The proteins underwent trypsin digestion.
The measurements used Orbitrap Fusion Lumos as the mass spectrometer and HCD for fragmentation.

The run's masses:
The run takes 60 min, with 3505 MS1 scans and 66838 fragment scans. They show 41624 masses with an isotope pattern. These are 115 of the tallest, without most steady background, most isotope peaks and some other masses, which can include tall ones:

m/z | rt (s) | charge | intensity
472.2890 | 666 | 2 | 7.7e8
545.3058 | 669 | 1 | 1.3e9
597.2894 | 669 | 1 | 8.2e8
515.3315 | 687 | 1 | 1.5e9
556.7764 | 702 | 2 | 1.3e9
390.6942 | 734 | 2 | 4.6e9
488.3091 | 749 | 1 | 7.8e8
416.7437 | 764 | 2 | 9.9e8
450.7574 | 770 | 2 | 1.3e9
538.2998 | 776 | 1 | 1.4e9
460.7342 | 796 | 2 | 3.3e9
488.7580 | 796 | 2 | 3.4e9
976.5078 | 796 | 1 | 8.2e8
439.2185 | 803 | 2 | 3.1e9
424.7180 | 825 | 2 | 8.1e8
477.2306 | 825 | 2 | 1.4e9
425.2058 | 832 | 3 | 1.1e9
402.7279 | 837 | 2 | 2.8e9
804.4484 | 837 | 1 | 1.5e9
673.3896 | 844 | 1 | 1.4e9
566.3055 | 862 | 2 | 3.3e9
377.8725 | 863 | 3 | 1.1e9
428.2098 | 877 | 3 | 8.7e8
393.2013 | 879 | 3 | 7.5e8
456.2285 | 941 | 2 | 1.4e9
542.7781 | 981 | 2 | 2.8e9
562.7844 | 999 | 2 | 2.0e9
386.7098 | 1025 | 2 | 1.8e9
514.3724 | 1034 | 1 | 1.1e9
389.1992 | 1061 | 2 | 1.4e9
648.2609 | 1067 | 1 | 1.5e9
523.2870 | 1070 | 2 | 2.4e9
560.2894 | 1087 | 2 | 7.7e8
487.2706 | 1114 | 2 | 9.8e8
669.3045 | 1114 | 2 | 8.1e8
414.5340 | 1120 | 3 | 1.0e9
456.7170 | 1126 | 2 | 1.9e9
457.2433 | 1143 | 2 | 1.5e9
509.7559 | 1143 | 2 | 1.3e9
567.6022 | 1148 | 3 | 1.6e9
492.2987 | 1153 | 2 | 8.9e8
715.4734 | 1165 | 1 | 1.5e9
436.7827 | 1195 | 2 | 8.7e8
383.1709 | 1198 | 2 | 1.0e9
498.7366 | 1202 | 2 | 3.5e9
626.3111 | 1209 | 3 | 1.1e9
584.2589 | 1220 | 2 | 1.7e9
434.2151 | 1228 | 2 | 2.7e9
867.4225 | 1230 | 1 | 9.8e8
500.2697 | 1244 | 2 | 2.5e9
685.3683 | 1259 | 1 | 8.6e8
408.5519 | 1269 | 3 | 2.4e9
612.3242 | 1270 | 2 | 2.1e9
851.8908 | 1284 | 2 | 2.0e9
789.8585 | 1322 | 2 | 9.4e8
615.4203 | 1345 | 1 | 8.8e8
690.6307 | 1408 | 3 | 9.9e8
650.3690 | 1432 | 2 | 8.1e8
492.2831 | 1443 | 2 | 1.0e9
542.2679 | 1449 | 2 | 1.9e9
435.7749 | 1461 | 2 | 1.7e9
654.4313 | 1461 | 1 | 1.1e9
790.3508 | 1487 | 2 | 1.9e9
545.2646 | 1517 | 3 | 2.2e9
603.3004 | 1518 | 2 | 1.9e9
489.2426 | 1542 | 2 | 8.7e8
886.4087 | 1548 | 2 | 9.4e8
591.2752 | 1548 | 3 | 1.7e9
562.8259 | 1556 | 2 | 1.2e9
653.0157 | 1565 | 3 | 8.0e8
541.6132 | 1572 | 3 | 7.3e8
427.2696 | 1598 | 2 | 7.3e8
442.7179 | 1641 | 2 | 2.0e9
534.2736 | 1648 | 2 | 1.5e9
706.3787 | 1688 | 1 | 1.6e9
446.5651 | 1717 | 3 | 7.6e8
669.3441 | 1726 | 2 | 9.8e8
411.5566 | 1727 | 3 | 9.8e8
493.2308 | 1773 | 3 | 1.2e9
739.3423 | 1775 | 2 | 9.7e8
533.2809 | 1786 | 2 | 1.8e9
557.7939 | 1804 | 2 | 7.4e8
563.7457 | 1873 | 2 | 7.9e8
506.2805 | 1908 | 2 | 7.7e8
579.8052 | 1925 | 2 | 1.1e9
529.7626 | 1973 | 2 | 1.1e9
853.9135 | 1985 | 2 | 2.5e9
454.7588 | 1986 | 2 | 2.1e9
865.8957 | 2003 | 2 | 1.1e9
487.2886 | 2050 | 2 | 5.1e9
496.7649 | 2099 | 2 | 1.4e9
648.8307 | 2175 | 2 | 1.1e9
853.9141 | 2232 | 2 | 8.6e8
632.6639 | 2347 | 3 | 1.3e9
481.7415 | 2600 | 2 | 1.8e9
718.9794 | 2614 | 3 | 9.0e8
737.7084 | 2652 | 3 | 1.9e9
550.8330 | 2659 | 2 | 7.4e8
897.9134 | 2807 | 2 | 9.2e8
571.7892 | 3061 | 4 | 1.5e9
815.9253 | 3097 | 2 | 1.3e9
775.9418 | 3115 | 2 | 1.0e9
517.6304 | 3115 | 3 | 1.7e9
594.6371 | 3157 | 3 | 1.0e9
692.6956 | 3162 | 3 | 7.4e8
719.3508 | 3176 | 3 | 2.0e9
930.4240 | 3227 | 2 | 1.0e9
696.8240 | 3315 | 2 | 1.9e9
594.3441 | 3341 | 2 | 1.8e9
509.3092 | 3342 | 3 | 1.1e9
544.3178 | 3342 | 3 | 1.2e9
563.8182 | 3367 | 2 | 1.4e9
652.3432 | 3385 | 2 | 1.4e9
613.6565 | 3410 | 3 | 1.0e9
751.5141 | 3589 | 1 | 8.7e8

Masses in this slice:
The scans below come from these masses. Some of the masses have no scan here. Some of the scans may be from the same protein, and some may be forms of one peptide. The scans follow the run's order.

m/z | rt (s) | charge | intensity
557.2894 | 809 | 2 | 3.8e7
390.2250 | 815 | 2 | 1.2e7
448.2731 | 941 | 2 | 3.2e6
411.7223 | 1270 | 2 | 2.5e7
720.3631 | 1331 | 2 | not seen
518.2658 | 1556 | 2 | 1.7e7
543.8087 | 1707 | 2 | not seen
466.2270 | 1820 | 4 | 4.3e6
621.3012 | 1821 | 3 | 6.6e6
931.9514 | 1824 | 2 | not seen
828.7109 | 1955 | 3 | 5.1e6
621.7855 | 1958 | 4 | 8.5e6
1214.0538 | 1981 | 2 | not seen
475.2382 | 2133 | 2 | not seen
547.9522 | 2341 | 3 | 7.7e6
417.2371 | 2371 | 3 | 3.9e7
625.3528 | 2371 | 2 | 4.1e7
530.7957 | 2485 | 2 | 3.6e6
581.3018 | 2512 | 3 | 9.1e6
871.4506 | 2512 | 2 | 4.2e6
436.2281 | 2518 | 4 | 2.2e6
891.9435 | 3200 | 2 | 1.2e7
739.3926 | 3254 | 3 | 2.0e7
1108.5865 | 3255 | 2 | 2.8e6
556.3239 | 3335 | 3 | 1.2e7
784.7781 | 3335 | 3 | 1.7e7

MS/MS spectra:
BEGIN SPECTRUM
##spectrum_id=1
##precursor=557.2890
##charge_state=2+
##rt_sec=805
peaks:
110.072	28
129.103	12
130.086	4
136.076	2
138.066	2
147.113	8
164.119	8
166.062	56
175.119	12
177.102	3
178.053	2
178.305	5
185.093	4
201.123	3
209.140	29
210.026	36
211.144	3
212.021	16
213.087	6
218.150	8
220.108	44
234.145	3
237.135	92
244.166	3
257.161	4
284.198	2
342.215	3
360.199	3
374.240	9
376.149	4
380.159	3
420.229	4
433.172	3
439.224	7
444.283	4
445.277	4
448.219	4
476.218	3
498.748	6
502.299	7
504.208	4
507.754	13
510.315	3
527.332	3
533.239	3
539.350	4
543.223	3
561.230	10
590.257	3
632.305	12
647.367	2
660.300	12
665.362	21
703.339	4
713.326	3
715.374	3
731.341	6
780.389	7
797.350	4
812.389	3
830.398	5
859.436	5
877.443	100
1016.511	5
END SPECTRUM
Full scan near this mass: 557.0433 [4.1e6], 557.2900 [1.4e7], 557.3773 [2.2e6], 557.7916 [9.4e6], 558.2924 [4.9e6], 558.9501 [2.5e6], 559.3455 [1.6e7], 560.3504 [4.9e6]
Assignments: 147.113 -> y1 +K; 218.150 -> y2 +A; 374.240 -> y4 +GV; 445.277 -> y5 +A; 502.299 -> y6 +G; 665.362 -> y7 +Y; 780.389 -> y8 +N[+0.9840]; 877.443 -> y9 +P; 439.224 -> y9++; 507.754 -> y10++ +H; 237.135 -> b2 +VH; 129.103 -> y1-H2O; 130.086 -> y1-NH3; 201.123 -> y2-NH3; 209.140 -> a2; 185.093 -> int. PN[+0.9840]-CO; 213.087 -> int. PN[+0.9840]; 376.149 -> int. PN[+0.9840]Y; 433.172 -> int. PN[+0.9840]YG; 504.208 -> int. PN[+0.9840]YGA; 561.230 -> int. PN[+0.9840]YGAG; 110.072 -> H immonium; 136.076 -> Y immonium
Proposed peptide: VHPN[+0.9840]YGAGVAK
Estimated probability: 99%
Lower-ranked matches: none

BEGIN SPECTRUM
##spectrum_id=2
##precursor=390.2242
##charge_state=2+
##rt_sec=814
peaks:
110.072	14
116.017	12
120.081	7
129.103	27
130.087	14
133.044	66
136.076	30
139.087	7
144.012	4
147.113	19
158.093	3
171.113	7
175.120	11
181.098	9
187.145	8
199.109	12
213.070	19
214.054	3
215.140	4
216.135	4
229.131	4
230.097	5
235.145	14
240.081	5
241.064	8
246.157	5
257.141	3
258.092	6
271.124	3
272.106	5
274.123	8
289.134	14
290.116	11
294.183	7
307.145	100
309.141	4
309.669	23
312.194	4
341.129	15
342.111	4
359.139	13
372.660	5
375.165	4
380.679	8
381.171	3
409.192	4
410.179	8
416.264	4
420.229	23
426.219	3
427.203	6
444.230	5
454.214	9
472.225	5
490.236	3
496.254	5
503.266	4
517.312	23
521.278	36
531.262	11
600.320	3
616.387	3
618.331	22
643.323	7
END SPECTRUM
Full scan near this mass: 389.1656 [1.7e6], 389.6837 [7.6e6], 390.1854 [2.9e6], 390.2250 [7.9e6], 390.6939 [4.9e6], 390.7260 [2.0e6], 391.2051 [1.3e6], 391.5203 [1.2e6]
Assignments: 175.120 -> y1 +R; 246.157 -> y2 +A; 416.264 -> y4 +AV; 517.312 -> y5 +T; 158.093 -> y1-NH3; 229.131 -> y2-NH3; 235.145 -> a2; 136.076 -> Y immonium
Proposed peptide: YVTAVAR
Estimated probability: 90%
Lower-ranked matches: none

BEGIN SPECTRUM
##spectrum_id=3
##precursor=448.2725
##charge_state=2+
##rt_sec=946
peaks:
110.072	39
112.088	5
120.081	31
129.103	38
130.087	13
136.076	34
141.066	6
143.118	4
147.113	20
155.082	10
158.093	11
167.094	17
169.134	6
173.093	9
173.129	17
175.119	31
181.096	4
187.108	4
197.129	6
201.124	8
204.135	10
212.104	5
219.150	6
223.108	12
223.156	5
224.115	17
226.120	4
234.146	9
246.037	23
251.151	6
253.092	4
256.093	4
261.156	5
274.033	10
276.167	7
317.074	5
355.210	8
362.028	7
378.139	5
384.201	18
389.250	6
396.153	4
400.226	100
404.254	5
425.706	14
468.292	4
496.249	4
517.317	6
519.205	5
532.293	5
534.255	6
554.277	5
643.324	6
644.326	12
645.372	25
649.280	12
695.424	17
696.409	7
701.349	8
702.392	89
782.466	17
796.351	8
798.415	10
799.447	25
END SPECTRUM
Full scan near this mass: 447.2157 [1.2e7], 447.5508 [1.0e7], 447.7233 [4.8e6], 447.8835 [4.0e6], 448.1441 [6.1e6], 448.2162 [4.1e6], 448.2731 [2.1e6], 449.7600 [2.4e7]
Assignments: 147.113 -> y1 +K; 355.210 -> y3 +HA; 468.292 -> y4 +L; 695.424 -> y7 +GGI; 201.124 -> b2 +LS; 129.103 -> y1-H2O; 130.087 -> y1-NH3; 173.129 -> a2; 110.072 -> H immonium
Proposed peptide: LSGGILHAK
Estimated probability: 99%
Lower-ranked matches: none

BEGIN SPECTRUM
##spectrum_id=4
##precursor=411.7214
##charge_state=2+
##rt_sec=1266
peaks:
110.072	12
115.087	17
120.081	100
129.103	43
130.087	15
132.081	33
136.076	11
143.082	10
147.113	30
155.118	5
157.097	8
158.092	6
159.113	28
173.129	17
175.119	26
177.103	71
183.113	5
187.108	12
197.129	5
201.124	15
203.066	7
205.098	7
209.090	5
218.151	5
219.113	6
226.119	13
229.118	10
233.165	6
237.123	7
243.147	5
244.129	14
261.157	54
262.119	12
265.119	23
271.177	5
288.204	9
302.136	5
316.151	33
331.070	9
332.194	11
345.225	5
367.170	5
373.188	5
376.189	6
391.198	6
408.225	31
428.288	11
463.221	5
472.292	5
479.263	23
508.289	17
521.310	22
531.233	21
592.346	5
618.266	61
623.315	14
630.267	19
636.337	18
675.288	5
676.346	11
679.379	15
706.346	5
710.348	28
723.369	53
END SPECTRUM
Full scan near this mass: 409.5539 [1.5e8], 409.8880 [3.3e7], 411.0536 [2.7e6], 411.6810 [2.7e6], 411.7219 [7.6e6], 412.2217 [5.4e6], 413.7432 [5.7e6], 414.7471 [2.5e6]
Assignments: 147.113 -> y1 +K; 261.157 -> y2 +N; 408.225 -> y3 +F; 521.310 -> y4 +L; 636.337 -> y5 +D; 723.369 -> y6 +S; 187.108 -> b2 +VS; 302.136 -> b3 +D; 129.103 -> y1-H2O; 130.087 -> y1-NH3; 243.147 -> y2-H2O; 244.129 -> y2-NH3; 391.198 -> y3-NH3; 706.346 -> y6-NH3; 159.113 -> a2; 316.151 -> int. SDL; 376.189 -> int. DLF; 463.221 -> int. SDLF; 120.081 -> F immonium
Proposed peptide: VSDLFNK
Estimated probability: 99%
Lower-ranked matches: none

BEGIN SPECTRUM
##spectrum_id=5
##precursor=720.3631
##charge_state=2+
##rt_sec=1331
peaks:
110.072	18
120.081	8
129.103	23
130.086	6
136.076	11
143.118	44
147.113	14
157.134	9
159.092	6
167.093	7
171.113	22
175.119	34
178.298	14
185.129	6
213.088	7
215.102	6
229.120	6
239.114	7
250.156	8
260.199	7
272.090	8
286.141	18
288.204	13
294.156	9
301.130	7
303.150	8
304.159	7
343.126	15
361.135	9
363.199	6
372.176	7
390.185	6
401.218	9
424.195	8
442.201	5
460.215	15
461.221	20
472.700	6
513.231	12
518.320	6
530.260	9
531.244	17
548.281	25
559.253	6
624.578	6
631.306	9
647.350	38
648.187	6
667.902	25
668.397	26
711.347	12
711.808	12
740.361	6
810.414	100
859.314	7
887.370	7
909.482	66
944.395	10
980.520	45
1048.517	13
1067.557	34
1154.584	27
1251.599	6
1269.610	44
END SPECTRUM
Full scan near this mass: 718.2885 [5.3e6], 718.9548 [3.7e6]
Assignments: 175.119 -> y1 +R; 363.199 -> y3 +ST; 548.281 -> y5 +NA; 647.350 -> y6 +V; 810.414 -> y7 +Y; 909.482 -> y8 +V; 980.520 -> y9 +A; 1067.557 -> y10 +S; 1154.584 -> y11 +S; 1269.610 -> y12 +D; 171.113 -> b2 +AV; 286.141 -> b3 +D; 531.244 -> b6 +SSA; 1251.599 -> y12-H2O; 513.231 -> b6-H2O; 143.118 -> a2; 215.102 -> int. VD; 361.135 -> int. DSSA; 136.076 -> Y immonium
Proposed peptide: AVDSSAVYVNASTR
Estimated probability: 99%
Lower-ranked matches: none

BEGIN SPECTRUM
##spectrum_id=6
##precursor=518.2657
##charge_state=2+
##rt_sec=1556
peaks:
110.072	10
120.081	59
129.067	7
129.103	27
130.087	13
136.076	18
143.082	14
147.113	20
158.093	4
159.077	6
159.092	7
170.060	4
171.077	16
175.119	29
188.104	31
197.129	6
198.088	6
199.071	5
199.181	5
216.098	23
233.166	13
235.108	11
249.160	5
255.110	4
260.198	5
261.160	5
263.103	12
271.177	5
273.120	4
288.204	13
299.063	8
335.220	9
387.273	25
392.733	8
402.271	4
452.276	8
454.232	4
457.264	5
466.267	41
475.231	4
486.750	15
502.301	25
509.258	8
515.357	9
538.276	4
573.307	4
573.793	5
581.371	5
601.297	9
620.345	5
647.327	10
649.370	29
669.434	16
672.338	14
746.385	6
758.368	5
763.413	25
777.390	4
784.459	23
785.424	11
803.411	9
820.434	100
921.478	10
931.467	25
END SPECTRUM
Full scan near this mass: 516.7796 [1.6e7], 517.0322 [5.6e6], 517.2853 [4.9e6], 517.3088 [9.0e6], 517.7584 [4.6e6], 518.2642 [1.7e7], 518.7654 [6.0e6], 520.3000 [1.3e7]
Assignments: no ion series assigned
Proposed peptide: no confident match

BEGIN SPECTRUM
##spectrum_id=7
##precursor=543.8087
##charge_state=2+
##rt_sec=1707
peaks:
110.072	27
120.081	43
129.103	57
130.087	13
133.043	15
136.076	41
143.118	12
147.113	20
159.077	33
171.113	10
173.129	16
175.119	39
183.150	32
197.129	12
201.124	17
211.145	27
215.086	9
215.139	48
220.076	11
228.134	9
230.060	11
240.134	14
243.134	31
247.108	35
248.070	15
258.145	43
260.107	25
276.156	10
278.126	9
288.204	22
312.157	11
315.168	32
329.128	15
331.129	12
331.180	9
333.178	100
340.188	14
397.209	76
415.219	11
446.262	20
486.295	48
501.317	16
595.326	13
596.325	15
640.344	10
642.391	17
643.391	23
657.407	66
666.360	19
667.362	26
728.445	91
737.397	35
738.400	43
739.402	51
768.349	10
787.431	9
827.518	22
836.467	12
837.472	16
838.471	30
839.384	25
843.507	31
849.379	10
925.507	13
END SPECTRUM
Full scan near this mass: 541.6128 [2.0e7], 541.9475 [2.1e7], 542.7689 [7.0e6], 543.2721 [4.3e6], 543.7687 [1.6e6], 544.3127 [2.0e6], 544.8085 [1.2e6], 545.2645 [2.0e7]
Assignments: 175.119 -> y1 +R; 501.317 -> y4 +IVN; 657.407 -> y6 +GV; 728.445 -> y7 +A; 827.518 -> y8 +V; 260.107 -> b3 +AGM
Proposed peptide: AGMVAGVIVNR
Estimated probability: 99%
Lower-ranked matches: none
Looks chimeric with: C[+57.0215]SVAAYVSAR (2+), giving 248.070 -> b2; 595.326 -> y5; 666.360 -> y6; 737.397 -> y7; 836.467 -> y8

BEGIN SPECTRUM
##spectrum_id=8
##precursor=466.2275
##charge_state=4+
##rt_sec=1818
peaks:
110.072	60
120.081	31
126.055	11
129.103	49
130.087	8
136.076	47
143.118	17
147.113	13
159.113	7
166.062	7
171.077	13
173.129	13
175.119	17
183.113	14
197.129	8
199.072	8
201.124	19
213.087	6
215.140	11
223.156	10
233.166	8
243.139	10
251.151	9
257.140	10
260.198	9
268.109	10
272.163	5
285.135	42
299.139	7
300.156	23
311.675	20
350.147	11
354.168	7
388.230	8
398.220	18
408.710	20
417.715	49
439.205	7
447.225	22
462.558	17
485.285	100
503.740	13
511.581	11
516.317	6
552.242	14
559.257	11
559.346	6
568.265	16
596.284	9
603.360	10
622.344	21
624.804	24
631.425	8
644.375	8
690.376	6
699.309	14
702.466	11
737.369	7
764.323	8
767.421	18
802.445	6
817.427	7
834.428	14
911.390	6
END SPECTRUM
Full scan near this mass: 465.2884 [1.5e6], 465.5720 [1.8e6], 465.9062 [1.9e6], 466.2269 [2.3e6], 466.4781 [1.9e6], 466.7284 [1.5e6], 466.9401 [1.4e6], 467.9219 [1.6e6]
Assignments: 175.119 -> y1 +R; 388.230 -> y3 +VN; 485.285 -> y4 +P; 622.344 -> y5 +H; 311.675 -> y5++; 737.369 -> y6 +D; 834.428 -> y7 +P; 417.715 -> y7++; 503.740 -> y9++ +GD; 568.265 -> y10++ +E; 624.804 -> y11++ +I; 462.558 -> y12+++ +H; 511.581 -> y13+++ +F; 408.710 -> y7-H2O++; 559.257 -> y10-H2O++; 199.072 -> b2-H2O; 596.284 -> b5-H2O; 173.129 -> int. SI-CO; 183.113 -> int. SI-H2O; 197.129 -> int. PV; 201.124 -> int. SI; 213.087 -> int. DP; 223.156 -> int. HI-CO; 251.151 -> int. HI; 257.140 -> int. FH-CO; 285.135 -> int. FH; 300.156 -> int. IEG; 350.147 -> int. PDH; 398.220 -> int. IFH; 110.072 -> H immonium; 120.081 -> F immonium
Proposed peptide: ESIFHIEGDPDHPVNR
Estimated probability: 99%
Lower-ranked matches: none

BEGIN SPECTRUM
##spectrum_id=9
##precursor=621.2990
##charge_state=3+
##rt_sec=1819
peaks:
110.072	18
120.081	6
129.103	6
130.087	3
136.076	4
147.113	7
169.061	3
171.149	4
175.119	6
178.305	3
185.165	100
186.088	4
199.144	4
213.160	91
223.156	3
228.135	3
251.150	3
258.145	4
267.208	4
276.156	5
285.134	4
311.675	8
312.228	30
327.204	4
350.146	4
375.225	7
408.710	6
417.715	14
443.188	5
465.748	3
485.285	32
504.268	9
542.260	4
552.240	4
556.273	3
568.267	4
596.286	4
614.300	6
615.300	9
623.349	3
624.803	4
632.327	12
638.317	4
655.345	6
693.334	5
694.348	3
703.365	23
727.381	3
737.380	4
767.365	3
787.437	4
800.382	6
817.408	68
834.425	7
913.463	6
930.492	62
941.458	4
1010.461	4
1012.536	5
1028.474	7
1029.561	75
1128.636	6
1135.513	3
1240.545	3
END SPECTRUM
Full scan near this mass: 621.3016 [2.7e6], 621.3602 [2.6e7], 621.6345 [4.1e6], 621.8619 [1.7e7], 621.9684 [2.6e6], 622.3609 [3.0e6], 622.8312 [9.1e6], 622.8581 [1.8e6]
The same neutral mass as scan 8, at another charge and at about the same time. Shared peaks include that scan's y1, y4, y5++, y6, y7, y7++, y10++ and y11++.
Assignments: 175.119 -> y1 +R; 485.285 -> y4 +PVN; 311.675 -> y5++ +H; 737.380 -> y6 +D; 834.425 -> y7 +P; 417.715 -> y7++; 1135.513 -> y10 +EGD; 568.267 -> y10++; 624.803 -> y11++ +I; 693.334 -> y12++ +H; 614.300 -> b5; 727.381 -> b6 +I; 1028.474 -> b9 +EGD; 1240.545 -> b11 +PD; 408.710 -> y7-H2O++; 596.286 -> b5-H2O; 1010.461 -> b9-H2O; 615.300 -> prec-H2O+++; 350.146 -> int. PDH; 110.072 -> H immonium; 120.081 -> F immonium
Proposed peptide: ESIFHIEGDPDHPVNR
Estimated probability: 99%
Lower-ranked matches: none
Looks chimeric with: LVVLNAQEVEK (2+), giving 147.113 -> y1; 213.160 -> b2; 276.156 -> y2; 312.228 -> b3; 375.225 -> y3; 504.268 -> y4; 632.327 -> y5; 703.365 -> y6; 817.408 -> y7; 930.492 -> y8; 1029.561 -> y9; 1128.636 -> y10

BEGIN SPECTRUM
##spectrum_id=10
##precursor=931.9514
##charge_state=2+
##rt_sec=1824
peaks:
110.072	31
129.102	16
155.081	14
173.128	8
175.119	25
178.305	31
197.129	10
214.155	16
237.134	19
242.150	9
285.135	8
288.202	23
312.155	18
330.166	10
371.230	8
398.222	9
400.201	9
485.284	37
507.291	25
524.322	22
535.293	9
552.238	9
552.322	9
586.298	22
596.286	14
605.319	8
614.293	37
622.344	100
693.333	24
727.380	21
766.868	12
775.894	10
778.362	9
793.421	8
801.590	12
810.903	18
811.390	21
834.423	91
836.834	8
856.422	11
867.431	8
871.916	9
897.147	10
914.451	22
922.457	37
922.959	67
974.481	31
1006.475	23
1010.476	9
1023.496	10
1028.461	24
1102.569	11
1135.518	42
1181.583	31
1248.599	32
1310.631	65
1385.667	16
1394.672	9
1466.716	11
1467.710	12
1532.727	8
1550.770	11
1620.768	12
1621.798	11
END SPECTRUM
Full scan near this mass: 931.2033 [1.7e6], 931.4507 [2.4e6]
Assignments: 175.119 -> y1 +R; 485.284 -> y4 +PVN; 622.344 -> y5 +H; 834.423 -> y7 +PD; 1006.475 -> y9 +GD; 1135.518 -> y10 +E; 1248.599 -> y11 +I; 1385.667 -> y12 +H; 693.333 -> y12++; 1532.727 -> y13 +F; 766.868 -> y13++; 330.166 -> b3 +ESI; 614.293 -> b5 +FH; 727.380 -> b6 +I; 856.422 -> b7 +E; 1028.461 -> b9 +GD; 605.319 -> y5-NH3; 312.155 -> b3-H2O; 596.286 -> b5-H2O; 778.362 -> b14-H2O++; 586.298 -> a5; 197.129 -> int. PV; 285.135 -> int. FH; 398.222 -> int. IFH; 110.072 -> H immonium
Proposed peptide: ESIFHIEGDPDHPVNR with an M+1 precursor
Estimated probability: 99%
Lower-ranked matches: none

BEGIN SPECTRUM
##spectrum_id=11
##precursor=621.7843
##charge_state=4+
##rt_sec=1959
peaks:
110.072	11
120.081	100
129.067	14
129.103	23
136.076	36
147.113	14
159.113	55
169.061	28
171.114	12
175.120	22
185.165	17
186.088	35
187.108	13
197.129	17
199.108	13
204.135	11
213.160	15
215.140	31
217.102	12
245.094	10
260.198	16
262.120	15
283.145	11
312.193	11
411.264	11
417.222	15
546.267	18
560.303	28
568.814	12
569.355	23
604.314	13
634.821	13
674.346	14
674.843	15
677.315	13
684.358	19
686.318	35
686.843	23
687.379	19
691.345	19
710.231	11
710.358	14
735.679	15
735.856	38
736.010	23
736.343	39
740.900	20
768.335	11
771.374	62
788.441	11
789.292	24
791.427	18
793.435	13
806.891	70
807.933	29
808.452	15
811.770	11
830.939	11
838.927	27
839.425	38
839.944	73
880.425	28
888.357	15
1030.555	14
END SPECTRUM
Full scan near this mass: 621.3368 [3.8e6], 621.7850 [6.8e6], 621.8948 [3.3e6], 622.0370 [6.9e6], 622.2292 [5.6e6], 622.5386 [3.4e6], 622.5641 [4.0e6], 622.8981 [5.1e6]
Assignments: 175.120 -> y1 +R; 604.314 -> y5; 691.345 -> y6 +S; 686.318 -> y11++; 735.856 -> y12++ +V; 771.374 -> y13++ +A; 806.891 -> y14++ +A; 880.425 -> y15++ +F; 262.120 -> b2 +FN; 677.315 -> y11-H2O++; 245.094 -> b2-NH3; 110.072 -> H immonium; 120.081 -> F immonium; 136.076 -> Y immonium
Proposed peptide: FNQGDYFAAVED[+57.0215]KNHSENVSR
Estimated probability: 15%
Lower-ranked matches: FNQGDYFAAVEDKNH[+57.0215]SENVSR (10%); FNQGDYFAAVE[+57.0215]DKNHSENVSR (5%); FNQGDYFAAVEDK[+57.0215]NHSENVSR (5%); other (65%)
The doubt is over which residue is modified.

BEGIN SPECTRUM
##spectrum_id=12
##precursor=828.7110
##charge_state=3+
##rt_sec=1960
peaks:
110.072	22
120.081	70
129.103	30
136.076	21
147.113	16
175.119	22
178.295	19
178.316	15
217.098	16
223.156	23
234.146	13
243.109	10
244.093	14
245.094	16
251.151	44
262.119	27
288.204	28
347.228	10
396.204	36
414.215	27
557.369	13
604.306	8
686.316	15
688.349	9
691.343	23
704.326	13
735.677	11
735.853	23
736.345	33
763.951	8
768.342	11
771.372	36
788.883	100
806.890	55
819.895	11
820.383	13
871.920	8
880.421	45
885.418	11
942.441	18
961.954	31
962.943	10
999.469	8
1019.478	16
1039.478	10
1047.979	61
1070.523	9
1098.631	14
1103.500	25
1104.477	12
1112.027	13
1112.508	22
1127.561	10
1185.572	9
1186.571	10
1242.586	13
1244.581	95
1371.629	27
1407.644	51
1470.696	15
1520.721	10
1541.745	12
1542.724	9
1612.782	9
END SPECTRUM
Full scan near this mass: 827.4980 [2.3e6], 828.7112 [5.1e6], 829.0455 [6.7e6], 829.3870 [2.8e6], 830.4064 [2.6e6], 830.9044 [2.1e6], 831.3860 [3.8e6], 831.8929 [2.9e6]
Assignments: 175.119 -> y1 +R; 604.306 -> y5; 691.343 -> y6 +S; 885.418 -> y7 +H[+57.0215]; 999.469 -> y8 +N; 1127.561 -> y9 +K; 1242.586 -> y10 +D; 1371.629 -> y11 +E; 686.316 -> y11++; 1470.696 -> y12 +V; 735.853 -> y12++; 1541.745 -> y13 +A; 771.372 -> y13++; 1612.782 -> y14 +A; 806.890 -> y14++; 880.421 -> y15++ +F; 961.954 -> y16++ +Y; 1019.478 -> y17++ +D; 1047.979 -> y18++ +G; 262.119 -> b2 +FN; 871.920 -> y15-NH3++; 1039.478 -> y18-NH3++; 1103.500 -> y19-NH3++; 245.094 -> b2-NH3; 243.109 -> int. NQ; 244.093 -> int. EN; 110.072 -> H immonium; 120.081 -> F immonium; 136.076 -> Y immonium
Proposed peptide: FNQGDYFAAVEDKNH[+57.0215]SENVSR
Estimated probability: 80%
Lower-ranked matches: FNQGDYFAAVEDK[+57.0215]NHSENVSR (5%); other (15%)
The doubt is over which residue is modified.

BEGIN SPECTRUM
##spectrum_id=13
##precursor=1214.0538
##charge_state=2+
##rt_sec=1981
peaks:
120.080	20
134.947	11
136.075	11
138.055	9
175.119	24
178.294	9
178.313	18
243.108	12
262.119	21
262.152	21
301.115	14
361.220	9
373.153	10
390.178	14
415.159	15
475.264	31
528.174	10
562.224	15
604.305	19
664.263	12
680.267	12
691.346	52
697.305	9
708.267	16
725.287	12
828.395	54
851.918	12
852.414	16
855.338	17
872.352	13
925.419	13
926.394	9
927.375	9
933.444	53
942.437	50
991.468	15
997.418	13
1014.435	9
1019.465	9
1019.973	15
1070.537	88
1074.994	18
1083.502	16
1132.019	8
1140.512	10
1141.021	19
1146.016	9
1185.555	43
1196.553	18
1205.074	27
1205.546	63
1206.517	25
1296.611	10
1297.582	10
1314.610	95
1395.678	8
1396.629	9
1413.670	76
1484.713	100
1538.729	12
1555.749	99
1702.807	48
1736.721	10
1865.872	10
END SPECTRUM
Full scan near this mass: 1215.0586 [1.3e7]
Assignments: 175.119 -> y1 +R; 262.152 -> y2 +S; 361.220 -> y3 +V; 475.264 -> y4 +N; 604.305 -> y5 +E; 691.346 -> y6 +S; 828.395 -> y7 +H; 942.437 -> y8 +N; 1070.537 -> y9 +K; 1185.555 -> y10 +D; 1314.610 -> y11 +E; 1413.670 -> y12 +V; 1484.713 -> y13 +A; 1555.749 -> y14 +A; 1702.807 -> y15 +F; 851.918 -> y15++; 1865.872 -> y16 +Y; 933.444 -> y16++; 1019.465 -> y18++ +GD; 1083.502 -> y19++ +Q; 1140.512 -> y20++ +N; 262.119 -> b2 +FN; 390.178 -> b3 +Q; 562.224 -> b5 +GD; 725.287 -> b6 +Y; 872.352 -> b7 +F; 1014.435 -> b9 +AA; 925.419 -> y8-NH3; 1296.611 -> y11-H2O; 1297.582 -> y11-NH3; 1395.678 -> y12-H2O; 1396.629 -> y12-NH3; 1538.729 -> y14-NH3; 1074.994 -> y19-NH3++; 1132.019 -> y20-NH3++; 373.153 -> b3-NH3; 708.267 -> b6-NH3; 855.338 -> b7-NH3; 997.418 -> b9-NH3; 1205.546 -> prec-NH3++; 243.108 -> int. NQ; 301.115 -> int. QGD; 415.159 -> int. NQGD; 120.080 -> F immonium; 136.075 -> Y immonium; 852.414 -> y15++ M+1; 1019.973 -> y18++ M+1; 1141.021 -> y20++ M+1
Proposed peptide: FNQGDYFAAVEDKNHSENVSR
Estimated probability: 99%
Lower-ranked matches: none

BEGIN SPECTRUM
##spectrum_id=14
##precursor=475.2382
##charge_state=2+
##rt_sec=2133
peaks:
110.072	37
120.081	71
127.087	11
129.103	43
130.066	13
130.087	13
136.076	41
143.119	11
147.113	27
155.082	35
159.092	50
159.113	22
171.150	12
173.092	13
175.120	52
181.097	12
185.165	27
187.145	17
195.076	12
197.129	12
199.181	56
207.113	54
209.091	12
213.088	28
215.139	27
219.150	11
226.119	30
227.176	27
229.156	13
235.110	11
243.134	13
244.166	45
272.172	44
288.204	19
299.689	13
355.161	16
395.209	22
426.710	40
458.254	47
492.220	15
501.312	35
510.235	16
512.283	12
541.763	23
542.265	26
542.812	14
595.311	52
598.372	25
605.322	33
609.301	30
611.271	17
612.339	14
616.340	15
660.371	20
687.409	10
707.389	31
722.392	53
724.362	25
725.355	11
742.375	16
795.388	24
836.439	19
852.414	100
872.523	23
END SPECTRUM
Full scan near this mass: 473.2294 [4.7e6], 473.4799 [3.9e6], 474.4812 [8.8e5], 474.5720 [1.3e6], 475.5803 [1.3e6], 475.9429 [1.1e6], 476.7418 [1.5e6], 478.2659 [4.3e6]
Assignments: 175.120 -> y1 +R; 272.172 -> y2 +P; 458.254 -> y3 +W; 595.311 -> y4 +H; 724.362 -> y5 +E; 795.388 -> y6 +A; 852.414 -> y7 +G; 426.710 -> y7++; 155.082 -> b2 +PG; 226.119 -> b3 +A; 355.161 -> b4 +E; 492.220 -> b5 +H; 127.087 -> a2; 110.072 -> H immonium; 159.092 -> W immonium
Proposed peptide: PGAEHWPR
Estimated probability: 99%
Lower-ranked matches: none

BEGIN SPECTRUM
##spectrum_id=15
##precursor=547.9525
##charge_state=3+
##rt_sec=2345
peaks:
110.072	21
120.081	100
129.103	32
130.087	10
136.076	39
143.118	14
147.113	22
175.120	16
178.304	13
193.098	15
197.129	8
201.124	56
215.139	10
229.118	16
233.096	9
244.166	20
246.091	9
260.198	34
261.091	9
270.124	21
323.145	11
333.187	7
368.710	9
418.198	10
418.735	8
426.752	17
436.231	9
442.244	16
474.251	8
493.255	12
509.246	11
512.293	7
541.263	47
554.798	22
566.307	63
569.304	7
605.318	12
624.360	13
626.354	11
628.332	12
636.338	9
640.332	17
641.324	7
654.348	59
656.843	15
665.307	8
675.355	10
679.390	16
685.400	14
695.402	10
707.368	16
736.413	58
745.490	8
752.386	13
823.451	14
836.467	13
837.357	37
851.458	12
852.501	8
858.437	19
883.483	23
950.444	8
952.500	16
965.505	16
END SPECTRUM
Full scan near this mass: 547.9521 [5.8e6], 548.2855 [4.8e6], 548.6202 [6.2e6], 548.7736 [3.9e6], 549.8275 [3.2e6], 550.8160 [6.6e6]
Assignments: 175.120 -> y1 +R; 624.360 -> y5; 695.402 -> y6 +A; 823.451 -> y7 +Q; 952.500 -> y8 +E; 554.798 -> y10++ +GV; 628.332 -> y11++ +F; 656.843 -> y12++ +G; 707.368 -> y13++ +T; 229.118 -> b2 +DL; 201.124 -> a2; 110.072 -> H immonium; 120.081 -> F immonium
Proposed peptide: DLTGFGVEQAHQALR
Estimated probability: 99%
Lower-ranked matches: none

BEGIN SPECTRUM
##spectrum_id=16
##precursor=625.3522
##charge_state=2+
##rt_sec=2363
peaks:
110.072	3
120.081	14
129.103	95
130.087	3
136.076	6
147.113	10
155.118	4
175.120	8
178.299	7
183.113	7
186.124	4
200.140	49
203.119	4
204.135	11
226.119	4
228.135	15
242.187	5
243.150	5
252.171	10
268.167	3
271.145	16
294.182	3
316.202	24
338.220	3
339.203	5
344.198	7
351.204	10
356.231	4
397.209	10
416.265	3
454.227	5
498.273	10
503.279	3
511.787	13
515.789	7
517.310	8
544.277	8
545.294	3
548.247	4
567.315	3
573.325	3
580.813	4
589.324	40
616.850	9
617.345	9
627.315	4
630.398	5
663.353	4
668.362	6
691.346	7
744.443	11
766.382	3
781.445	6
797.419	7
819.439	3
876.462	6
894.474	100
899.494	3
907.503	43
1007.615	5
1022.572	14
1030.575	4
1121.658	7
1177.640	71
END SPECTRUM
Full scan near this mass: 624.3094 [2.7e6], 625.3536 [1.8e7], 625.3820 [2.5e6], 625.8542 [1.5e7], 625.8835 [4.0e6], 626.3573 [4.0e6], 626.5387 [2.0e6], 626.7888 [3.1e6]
Assignments: 147.113 -> y1 +K; 204.135 -> y2 +G; 351.204 -> y3 +F; 498.273 -> y4 +F; 627.315 -> y5 +E; 797.419 -> y7 +GL; 894.474 -> y8 +P; 1022.572 -> y9 +K; 511.787 -> y9++; 228.135 -> b2 +NL; 356.231 -> b3 +K; 899.494 -> b8; 129.103 -> y1-H2O; 130.087 -> y1-NH3; 186.124 -> y2-H2O; 876.462 -> y8-H2O; 503.279 -> y9-NH3++; 338.220 -> b3-H2O; 339.203 -> b3-NH3; 200.140 -> a2; 268.167 -> int. PGL; 544.277 -> int. PGLEF; 691.346 -> int. PGLEFF; 120.081 -> F immonium
Proposed peptide: NLKPGLEFFGK
Estimated probability: 99%
Lower-ranked matches: none
Looks chimeric with: KNILLTIGSYK (2+), giving 397.209 -> y3; 567.315 -> y5; 668.362 -> y6; 781.445 -> y7; 1007.615 -> y9; 1121.658 -> y10

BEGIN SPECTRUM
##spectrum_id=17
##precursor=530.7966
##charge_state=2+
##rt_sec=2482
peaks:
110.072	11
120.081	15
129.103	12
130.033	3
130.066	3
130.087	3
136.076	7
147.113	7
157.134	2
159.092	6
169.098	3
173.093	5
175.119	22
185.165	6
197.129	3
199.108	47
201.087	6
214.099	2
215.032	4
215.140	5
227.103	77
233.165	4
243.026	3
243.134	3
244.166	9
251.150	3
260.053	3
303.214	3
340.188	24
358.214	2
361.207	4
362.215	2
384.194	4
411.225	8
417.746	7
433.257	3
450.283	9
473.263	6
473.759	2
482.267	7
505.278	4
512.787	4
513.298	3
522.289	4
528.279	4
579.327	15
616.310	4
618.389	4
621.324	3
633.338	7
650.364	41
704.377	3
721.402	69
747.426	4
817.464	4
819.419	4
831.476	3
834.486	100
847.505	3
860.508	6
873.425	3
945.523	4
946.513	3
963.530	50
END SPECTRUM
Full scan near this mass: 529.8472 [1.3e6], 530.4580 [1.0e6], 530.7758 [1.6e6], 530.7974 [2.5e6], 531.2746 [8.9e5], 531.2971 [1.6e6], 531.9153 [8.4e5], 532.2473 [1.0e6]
Assignments: 175.119 -> y1 +R; 303.214 -> y2 +K; 450.283 -> y3 +F; 579.327 -> y4 +E; 650.364 -> y5 +A; 721.402 -> y6 +A; 361.207 -> y6++; 834.486 -> y7 +L; 417.746 -> y7++; 963.530 -> y8 +E; 227.103 -> b2 +PE; 340.188 -> b3 +L; 411.225 -> b4 +A; 482.267 -> b5 +A; 433.257 -> y3-NH3; 633.338 -> y5-NH3; 704.377 -> y6-NH3; 817.464 -> y7-NH3; 945.523 -> y8-H2O; 473.263 -> y8-H2O++; 473.759 -> y8-NH3++; 199.108 -> a2; 173.093 -> int. AE-CO; 201.087 -> int. AE; 215.140 -> int. EL-CO; 243.134 -> int. EL; 120.081 -> F immonium
Proposed peptide: PELAAEFKR
Estimated probability: 99%
Lower-ranked matches: none

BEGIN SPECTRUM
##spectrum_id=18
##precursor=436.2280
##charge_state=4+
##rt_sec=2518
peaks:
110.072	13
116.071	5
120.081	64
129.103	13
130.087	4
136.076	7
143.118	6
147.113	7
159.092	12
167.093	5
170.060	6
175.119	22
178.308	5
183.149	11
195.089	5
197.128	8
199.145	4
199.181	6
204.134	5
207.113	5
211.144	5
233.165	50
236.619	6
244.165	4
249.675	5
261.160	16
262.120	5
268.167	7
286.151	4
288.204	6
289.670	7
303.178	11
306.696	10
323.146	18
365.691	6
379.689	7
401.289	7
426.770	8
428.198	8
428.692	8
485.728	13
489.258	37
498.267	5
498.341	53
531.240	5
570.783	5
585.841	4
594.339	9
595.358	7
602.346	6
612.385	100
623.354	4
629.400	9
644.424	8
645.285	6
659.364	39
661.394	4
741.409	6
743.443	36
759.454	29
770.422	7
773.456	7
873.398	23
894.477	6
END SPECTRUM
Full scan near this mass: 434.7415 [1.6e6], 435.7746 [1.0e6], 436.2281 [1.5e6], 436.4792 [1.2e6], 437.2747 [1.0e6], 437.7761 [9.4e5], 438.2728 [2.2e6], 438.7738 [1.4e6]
Assignments: 175.119 -> y1 +R; 303.178 -> y2 +Q; 489.258 -> y3 +W; 602.346 -> y4 +L; 659.364 -> y5 +G; 195.089 -> b2 +GH; 323.146 -> b3 +Q; 531.240 -> b5 +HA; 645.285 -> b6 +N; 379.689 -> b7++ +L; 873.398 -> b8 +D; 485.728 -> b9++ +P; 570.783 -> b11++ +LG; 286.151 -> y2-NH3; 236.619 -> y3-NH3++; 428.198 -> b8-H2O++; 428.692 -> b8-NH3++; 167.093 -> a2; 268.167 -> int. PLG; 110.072 -> H immonium; 159.092 -> W immonium
Proposed peptide: GHQHANLDPLGLWQR
Estimated probability: 99%
Lower-ranked matches: none

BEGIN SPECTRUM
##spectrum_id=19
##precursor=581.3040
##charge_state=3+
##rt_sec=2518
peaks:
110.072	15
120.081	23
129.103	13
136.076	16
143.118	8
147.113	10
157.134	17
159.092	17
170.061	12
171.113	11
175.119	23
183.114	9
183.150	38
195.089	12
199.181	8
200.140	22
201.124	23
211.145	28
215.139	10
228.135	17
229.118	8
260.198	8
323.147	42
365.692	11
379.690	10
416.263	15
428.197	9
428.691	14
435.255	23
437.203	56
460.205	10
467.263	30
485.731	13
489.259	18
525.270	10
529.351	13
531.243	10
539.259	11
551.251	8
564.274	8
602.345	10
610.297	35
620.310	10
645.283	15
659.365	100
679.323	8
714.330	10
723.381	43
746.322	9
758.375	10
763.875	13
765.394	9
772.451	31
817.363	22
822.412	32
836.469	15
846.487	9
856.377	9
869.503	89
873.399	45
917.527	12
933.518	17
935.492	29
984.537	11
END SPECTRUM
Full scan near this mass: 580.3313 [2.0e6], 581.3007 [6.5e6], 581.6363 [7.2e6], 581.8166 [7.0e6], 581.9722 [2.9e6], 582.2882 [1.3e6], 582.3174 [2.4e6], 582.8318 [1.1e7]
Same neutral mass as scan 18, at another charge and at about the same time. Recurring here: scan 18's b6, b7++, b8, b9++, y1, y3, y4 and y5.
Assignments: 175.119 -> y1 +R; 489.259 -> y3 +WQ; 602.345 -> y4 +L; 659.365 -> y5 +G; 772.451 -> y6 +L; 869.503 -> y7 +P; 435.255 -> y7++; 984.537 -> y8 +D; 195.089 -> b2 +GH; 323.147 -> b3 +Q; 460.205 -> b4 +H; 531.243 -> b5 +A; 645.283 -> b6 +N; 758.375 -> b7 +L; 379.690 -> b7++; 873.399 -> b8 +D; 437.203 -> b8++; 485.731 -> b9++ +P; 856.377 -> b8-NH3; 428.197 -> b8-H2O++; 428.691 -> b8-NH3++; 143.118 -> int. LG-CO; 171.113 -> int. LG; 183.150 -> int. PL-CO; 200.140 -> int. NL-CO; 201.124 -> int. LD-CO; 211.145 -> int. PL; 228.135 -> int. NL; 229.118 -> int. LD; 110.072 -> H immonium; 159.092 -> W immonium
Proposed peptide: GHQHANLDPLGLWQR
Estimated probability: 99%
Lower-ranked matches: none

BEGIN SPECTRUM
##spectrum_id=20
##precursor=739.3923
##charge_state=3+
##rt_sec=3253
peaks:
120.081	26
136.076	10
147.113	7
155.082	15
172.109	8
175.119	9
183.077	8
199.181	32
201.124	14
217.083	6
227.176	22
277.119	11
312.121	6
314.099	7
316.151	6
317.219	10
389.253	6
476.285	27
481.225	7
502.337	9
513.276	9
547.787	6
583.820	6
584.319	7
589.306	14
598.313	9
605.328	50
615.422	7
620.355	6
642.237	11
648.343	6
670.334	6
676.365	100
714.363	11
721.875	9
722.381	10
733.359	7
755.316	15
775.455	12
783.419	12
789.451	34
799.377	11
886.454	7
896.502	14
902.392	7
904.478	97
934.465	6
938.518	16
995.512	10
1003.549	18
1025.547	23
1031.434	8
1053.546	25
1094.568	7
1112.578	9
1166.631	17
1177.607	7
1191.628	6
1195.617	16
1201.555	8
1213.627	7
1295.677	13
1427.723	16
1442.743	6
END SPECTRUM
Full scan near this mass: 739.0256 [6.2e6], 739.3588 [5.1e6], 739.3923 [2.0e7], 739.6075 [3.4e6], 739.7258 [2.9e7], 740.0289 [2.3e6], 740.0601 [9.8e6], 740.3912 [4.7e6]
Assignments: 175.119 -> y1 +R; 389.253 -> y3 +TL; 476.285 -> y4 +S; 605.328 -> y5 +E; 676.365 -> y6 +A; 789.451 -> y7 +I; 904.478 -> y8 +D; 1003.549 -> y9 +V; 1191.628 -> y11 +ST; 227.176 -> b2 +LL; 620.355 -> b6; 783.419 -> b7 +Y; 896.502 -> b8 +L; 1025.547 -> b9 +E; 513.276 -> b9++; 1112.578 -> b10 +S; 1213.627 -> b11 +T; 1427.723 -> b13 +VD; 714.363 -> b13++; 1094.568 -> b10-H2O; 547.787 -> b10-H2O++; 1195.617 -> b11-H2O; 598.313 -> b11-H2O++; 1295.677 -> b12-NH3; 648.343 -> b12-NH3++; 199.181 -> a2; 201.124 -> int. TV; 217.083 -> int. ES; 316.151 -> int. TVD; 136.076 -> Y immonium
Proposed peptide: LLAQGHYLESTVDIAESTLR
Estimated probability: 99%
Lower-ranked matches: none

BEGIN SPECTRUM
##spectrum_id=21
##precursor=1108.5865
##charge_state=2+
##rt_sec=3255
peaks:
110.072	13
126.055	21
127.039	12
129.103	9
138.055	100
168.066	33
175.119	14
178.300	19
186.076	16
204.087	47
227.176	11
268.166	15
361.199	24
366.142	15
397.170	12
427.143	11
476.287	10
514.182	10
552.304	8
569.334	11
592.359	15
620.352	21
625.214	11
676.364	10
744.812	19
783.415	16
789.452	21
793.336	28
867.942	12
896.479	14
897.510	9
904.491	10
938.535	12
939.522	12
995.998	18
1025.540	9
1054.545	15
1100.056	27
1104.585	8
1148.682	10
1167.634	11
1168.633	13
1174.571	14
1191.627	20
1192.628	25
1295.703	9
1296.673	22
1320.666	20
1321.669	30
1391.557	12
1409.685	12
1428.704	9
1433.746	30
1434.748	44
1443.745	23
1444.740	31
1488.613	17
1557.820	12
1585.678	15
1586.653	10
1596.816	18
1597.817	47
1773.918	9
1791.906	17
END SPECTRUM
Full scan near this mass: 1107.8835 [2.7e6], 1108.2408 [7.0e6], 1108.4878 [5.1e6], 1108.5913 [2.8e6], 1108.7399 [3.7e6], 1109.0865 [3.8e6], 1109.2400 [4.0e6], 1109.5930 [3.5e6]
Same neutral mass as scan 20, at another charge and at about the same time. Shared peaks include scan 20's b6, b7, b9, y1, y4, y6, y7 and y11.
Assignments: 175.119 -> y1 +R; 476.287 -> y4 +STL; 676.364 -> y6 +AE; 789.452 -> y7 +I; 1104.585 -> y10 +TVD; 1191.627 -> y11 +S; 1320.666 -> y12 +E; 1433.746 -> y13 +L; 1596.816 -> y14 +Y; 227.176 -> b2 +LL; 620.352 -> b6; 783.415 -> b7 +Y; 1025.540 -> b9 +LE; 592.359 -> a6; 1100.056 -> prec-NH3++; 110.072 -> H immonium; 1192.628 -> y11 M+1; 1321.669 -> y12 M+1; 1434.748 -> y13 M+1
Proposed peptide: LLAQGHYLESTVDIAESTLR
Estimated probability: 99%
Lower-ranked matches: none

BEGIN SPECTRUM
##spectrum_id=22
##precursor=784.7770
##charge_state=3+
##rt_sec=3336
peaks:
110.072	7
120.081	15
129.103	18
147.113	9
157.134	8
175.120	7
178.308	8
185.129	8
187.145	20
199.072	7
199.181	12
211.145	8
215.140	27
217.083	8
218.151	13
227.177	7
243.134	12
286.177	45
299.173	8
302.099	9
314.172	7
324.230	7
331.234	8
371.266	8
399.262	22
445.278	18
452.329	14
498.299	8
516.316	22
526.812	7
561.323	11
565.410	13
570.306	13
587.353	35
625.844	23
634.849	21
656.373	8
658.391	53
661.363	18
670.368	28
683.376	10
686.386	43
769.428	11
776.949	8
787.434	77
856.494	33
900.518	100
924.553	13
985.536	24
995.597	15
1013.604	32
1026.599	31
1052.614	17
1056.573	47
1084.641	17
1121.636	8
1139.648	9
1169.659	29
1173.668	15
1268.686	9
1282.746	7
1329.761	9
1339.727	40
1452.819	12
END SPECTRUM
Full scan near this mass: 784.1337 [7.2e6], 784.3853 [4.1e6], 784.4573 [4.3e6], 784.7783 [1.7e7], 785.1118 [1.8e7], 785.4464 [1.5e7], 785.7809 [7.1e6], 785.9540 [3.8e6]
Assignments: no ion series assigned
Proposed peptide: unidentified

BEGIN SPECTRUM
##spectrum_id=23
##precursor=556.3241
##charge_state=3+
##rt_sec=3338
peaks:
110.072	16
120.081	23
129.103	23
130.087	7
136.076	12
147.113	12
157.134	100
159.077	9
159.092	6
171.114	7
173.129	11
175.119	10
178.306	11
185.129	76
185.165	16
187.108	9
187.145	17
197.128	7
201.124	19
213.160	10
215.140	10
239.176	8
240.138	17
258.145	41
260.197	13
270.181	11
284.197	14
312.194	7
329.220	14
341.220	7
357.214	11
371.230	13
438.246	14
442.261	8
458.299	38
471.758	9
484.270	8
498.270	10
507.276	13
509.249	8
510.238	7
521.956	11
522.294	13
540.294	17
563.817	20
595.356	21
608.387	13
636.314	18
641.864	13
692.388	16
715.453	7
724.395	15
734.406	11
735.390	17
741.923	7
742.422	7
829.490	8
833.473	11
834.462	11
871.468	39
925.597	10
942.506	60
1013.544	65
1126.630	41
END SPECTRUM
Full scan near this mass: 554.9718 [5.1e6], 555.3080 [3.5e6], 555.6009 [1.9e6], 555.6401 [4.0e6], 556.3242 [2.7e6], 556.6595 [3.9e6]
Assignments: 147.113 -> y1 +K; 260.197 -> y2 +L; 458.299 -> y4 +PT; 595.356 -> y5 +H; 724.395 -> y6 +E; 871.468 -> y7 +F; 942.506 -> y8 +A; 471.758 -> y8++; 1013.544 -> y9 +A; 507.276 -> y9++; 1126.630 -> y10 +L; 563.817 -> y10++; 641.864 -> y12++ +GV; 692.388 -> y13++ +T; 741.923 -> y14++ +V; 185.129 -> b2 +AL; 284.197 -> b3 +V; 442.261 -> b5 +TG; 129.103 -> y1-H2O; 130.087 -> y1-NH3; 498.270 -> y9-H2O++; 157.134 -> a2; 159.077 -> int. TG; 173.129 -> int. VT-CO; 185.165 -> int. LV-CO; 187.145 -> int. TL-CO; 197.128 -> int. TL-H2O; 201.124 -> int. VT; 213.160 -> int. LV; 215.140 -> int. TL; 258.145 -> int. VTG; 270.181 -> int. GVL; 312.194 -> int. PTL; 341.220 -> int. GVLA; 357.214 -> int. VTGV; 371.230 -> int. LVTG; 110.072 -> H immonium; 120.081 -> F immonium; 742.422 -> y14++ M+1
Proposed peptide: ALVTGVLAAFEHPTLK
Estimated probability: 99%
Lower-ranked matches: none

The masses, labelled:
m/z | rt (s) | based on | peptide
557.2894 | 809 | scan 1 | VHPN[+0.9840]YGAGVAK
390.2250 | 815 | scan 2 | YVTAVAR
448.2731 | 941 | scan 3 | LSGGILHAK
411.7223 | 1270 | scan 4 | VSDLFNK
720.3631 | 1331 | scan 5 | AVDSSAVYVNASTR
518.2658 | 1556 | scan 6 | unknown
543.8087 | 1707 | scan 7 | AGMVAGVIVNR
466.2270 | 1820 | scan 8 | ESIFHIEGDPDHPVNR
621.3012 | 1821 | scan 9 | ESIFHIEGDPDHPVNR
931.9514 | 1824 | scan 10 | ESIFHIEGDPDHPVNR with an M+1 precursor
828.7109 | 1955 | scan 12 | FNQGDYFAAVEDKNH[+57.0215]SENVSR (site uncertain)
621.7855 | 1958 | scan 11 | FNQGDYFAAVED[+57.0215]KNHSENVSR (only a guess)
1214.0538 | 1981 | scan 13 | FNQGDYFAAVEDKNHSENVSR
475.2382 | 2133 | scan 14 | PGAEHWPR
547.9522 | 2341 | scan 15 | DLTGFGVEQAHQALR
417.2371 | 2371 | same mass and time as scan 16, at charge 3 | NLKPGLEFFGK
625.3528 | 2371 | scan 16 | NLKPGLEFFGK
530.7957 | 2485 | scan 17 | PELAAEFKR
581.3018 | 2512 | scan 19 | GHQHANLDPLGLWQR
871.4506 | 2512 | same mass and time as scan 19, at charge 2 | GHQHANLDPLGLWQR
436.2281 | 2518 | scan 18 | GHQHANLDPLGLWQR
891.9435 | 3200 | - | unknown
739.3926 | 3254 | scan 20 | LLAQGHYLESTVDIAESTLR
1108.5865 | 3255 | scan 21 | LLAQGHYLESTVDIAESTLR
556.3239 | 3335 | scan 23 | ALVTGVLAAFEHPTLK
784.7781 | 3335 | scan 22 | unknown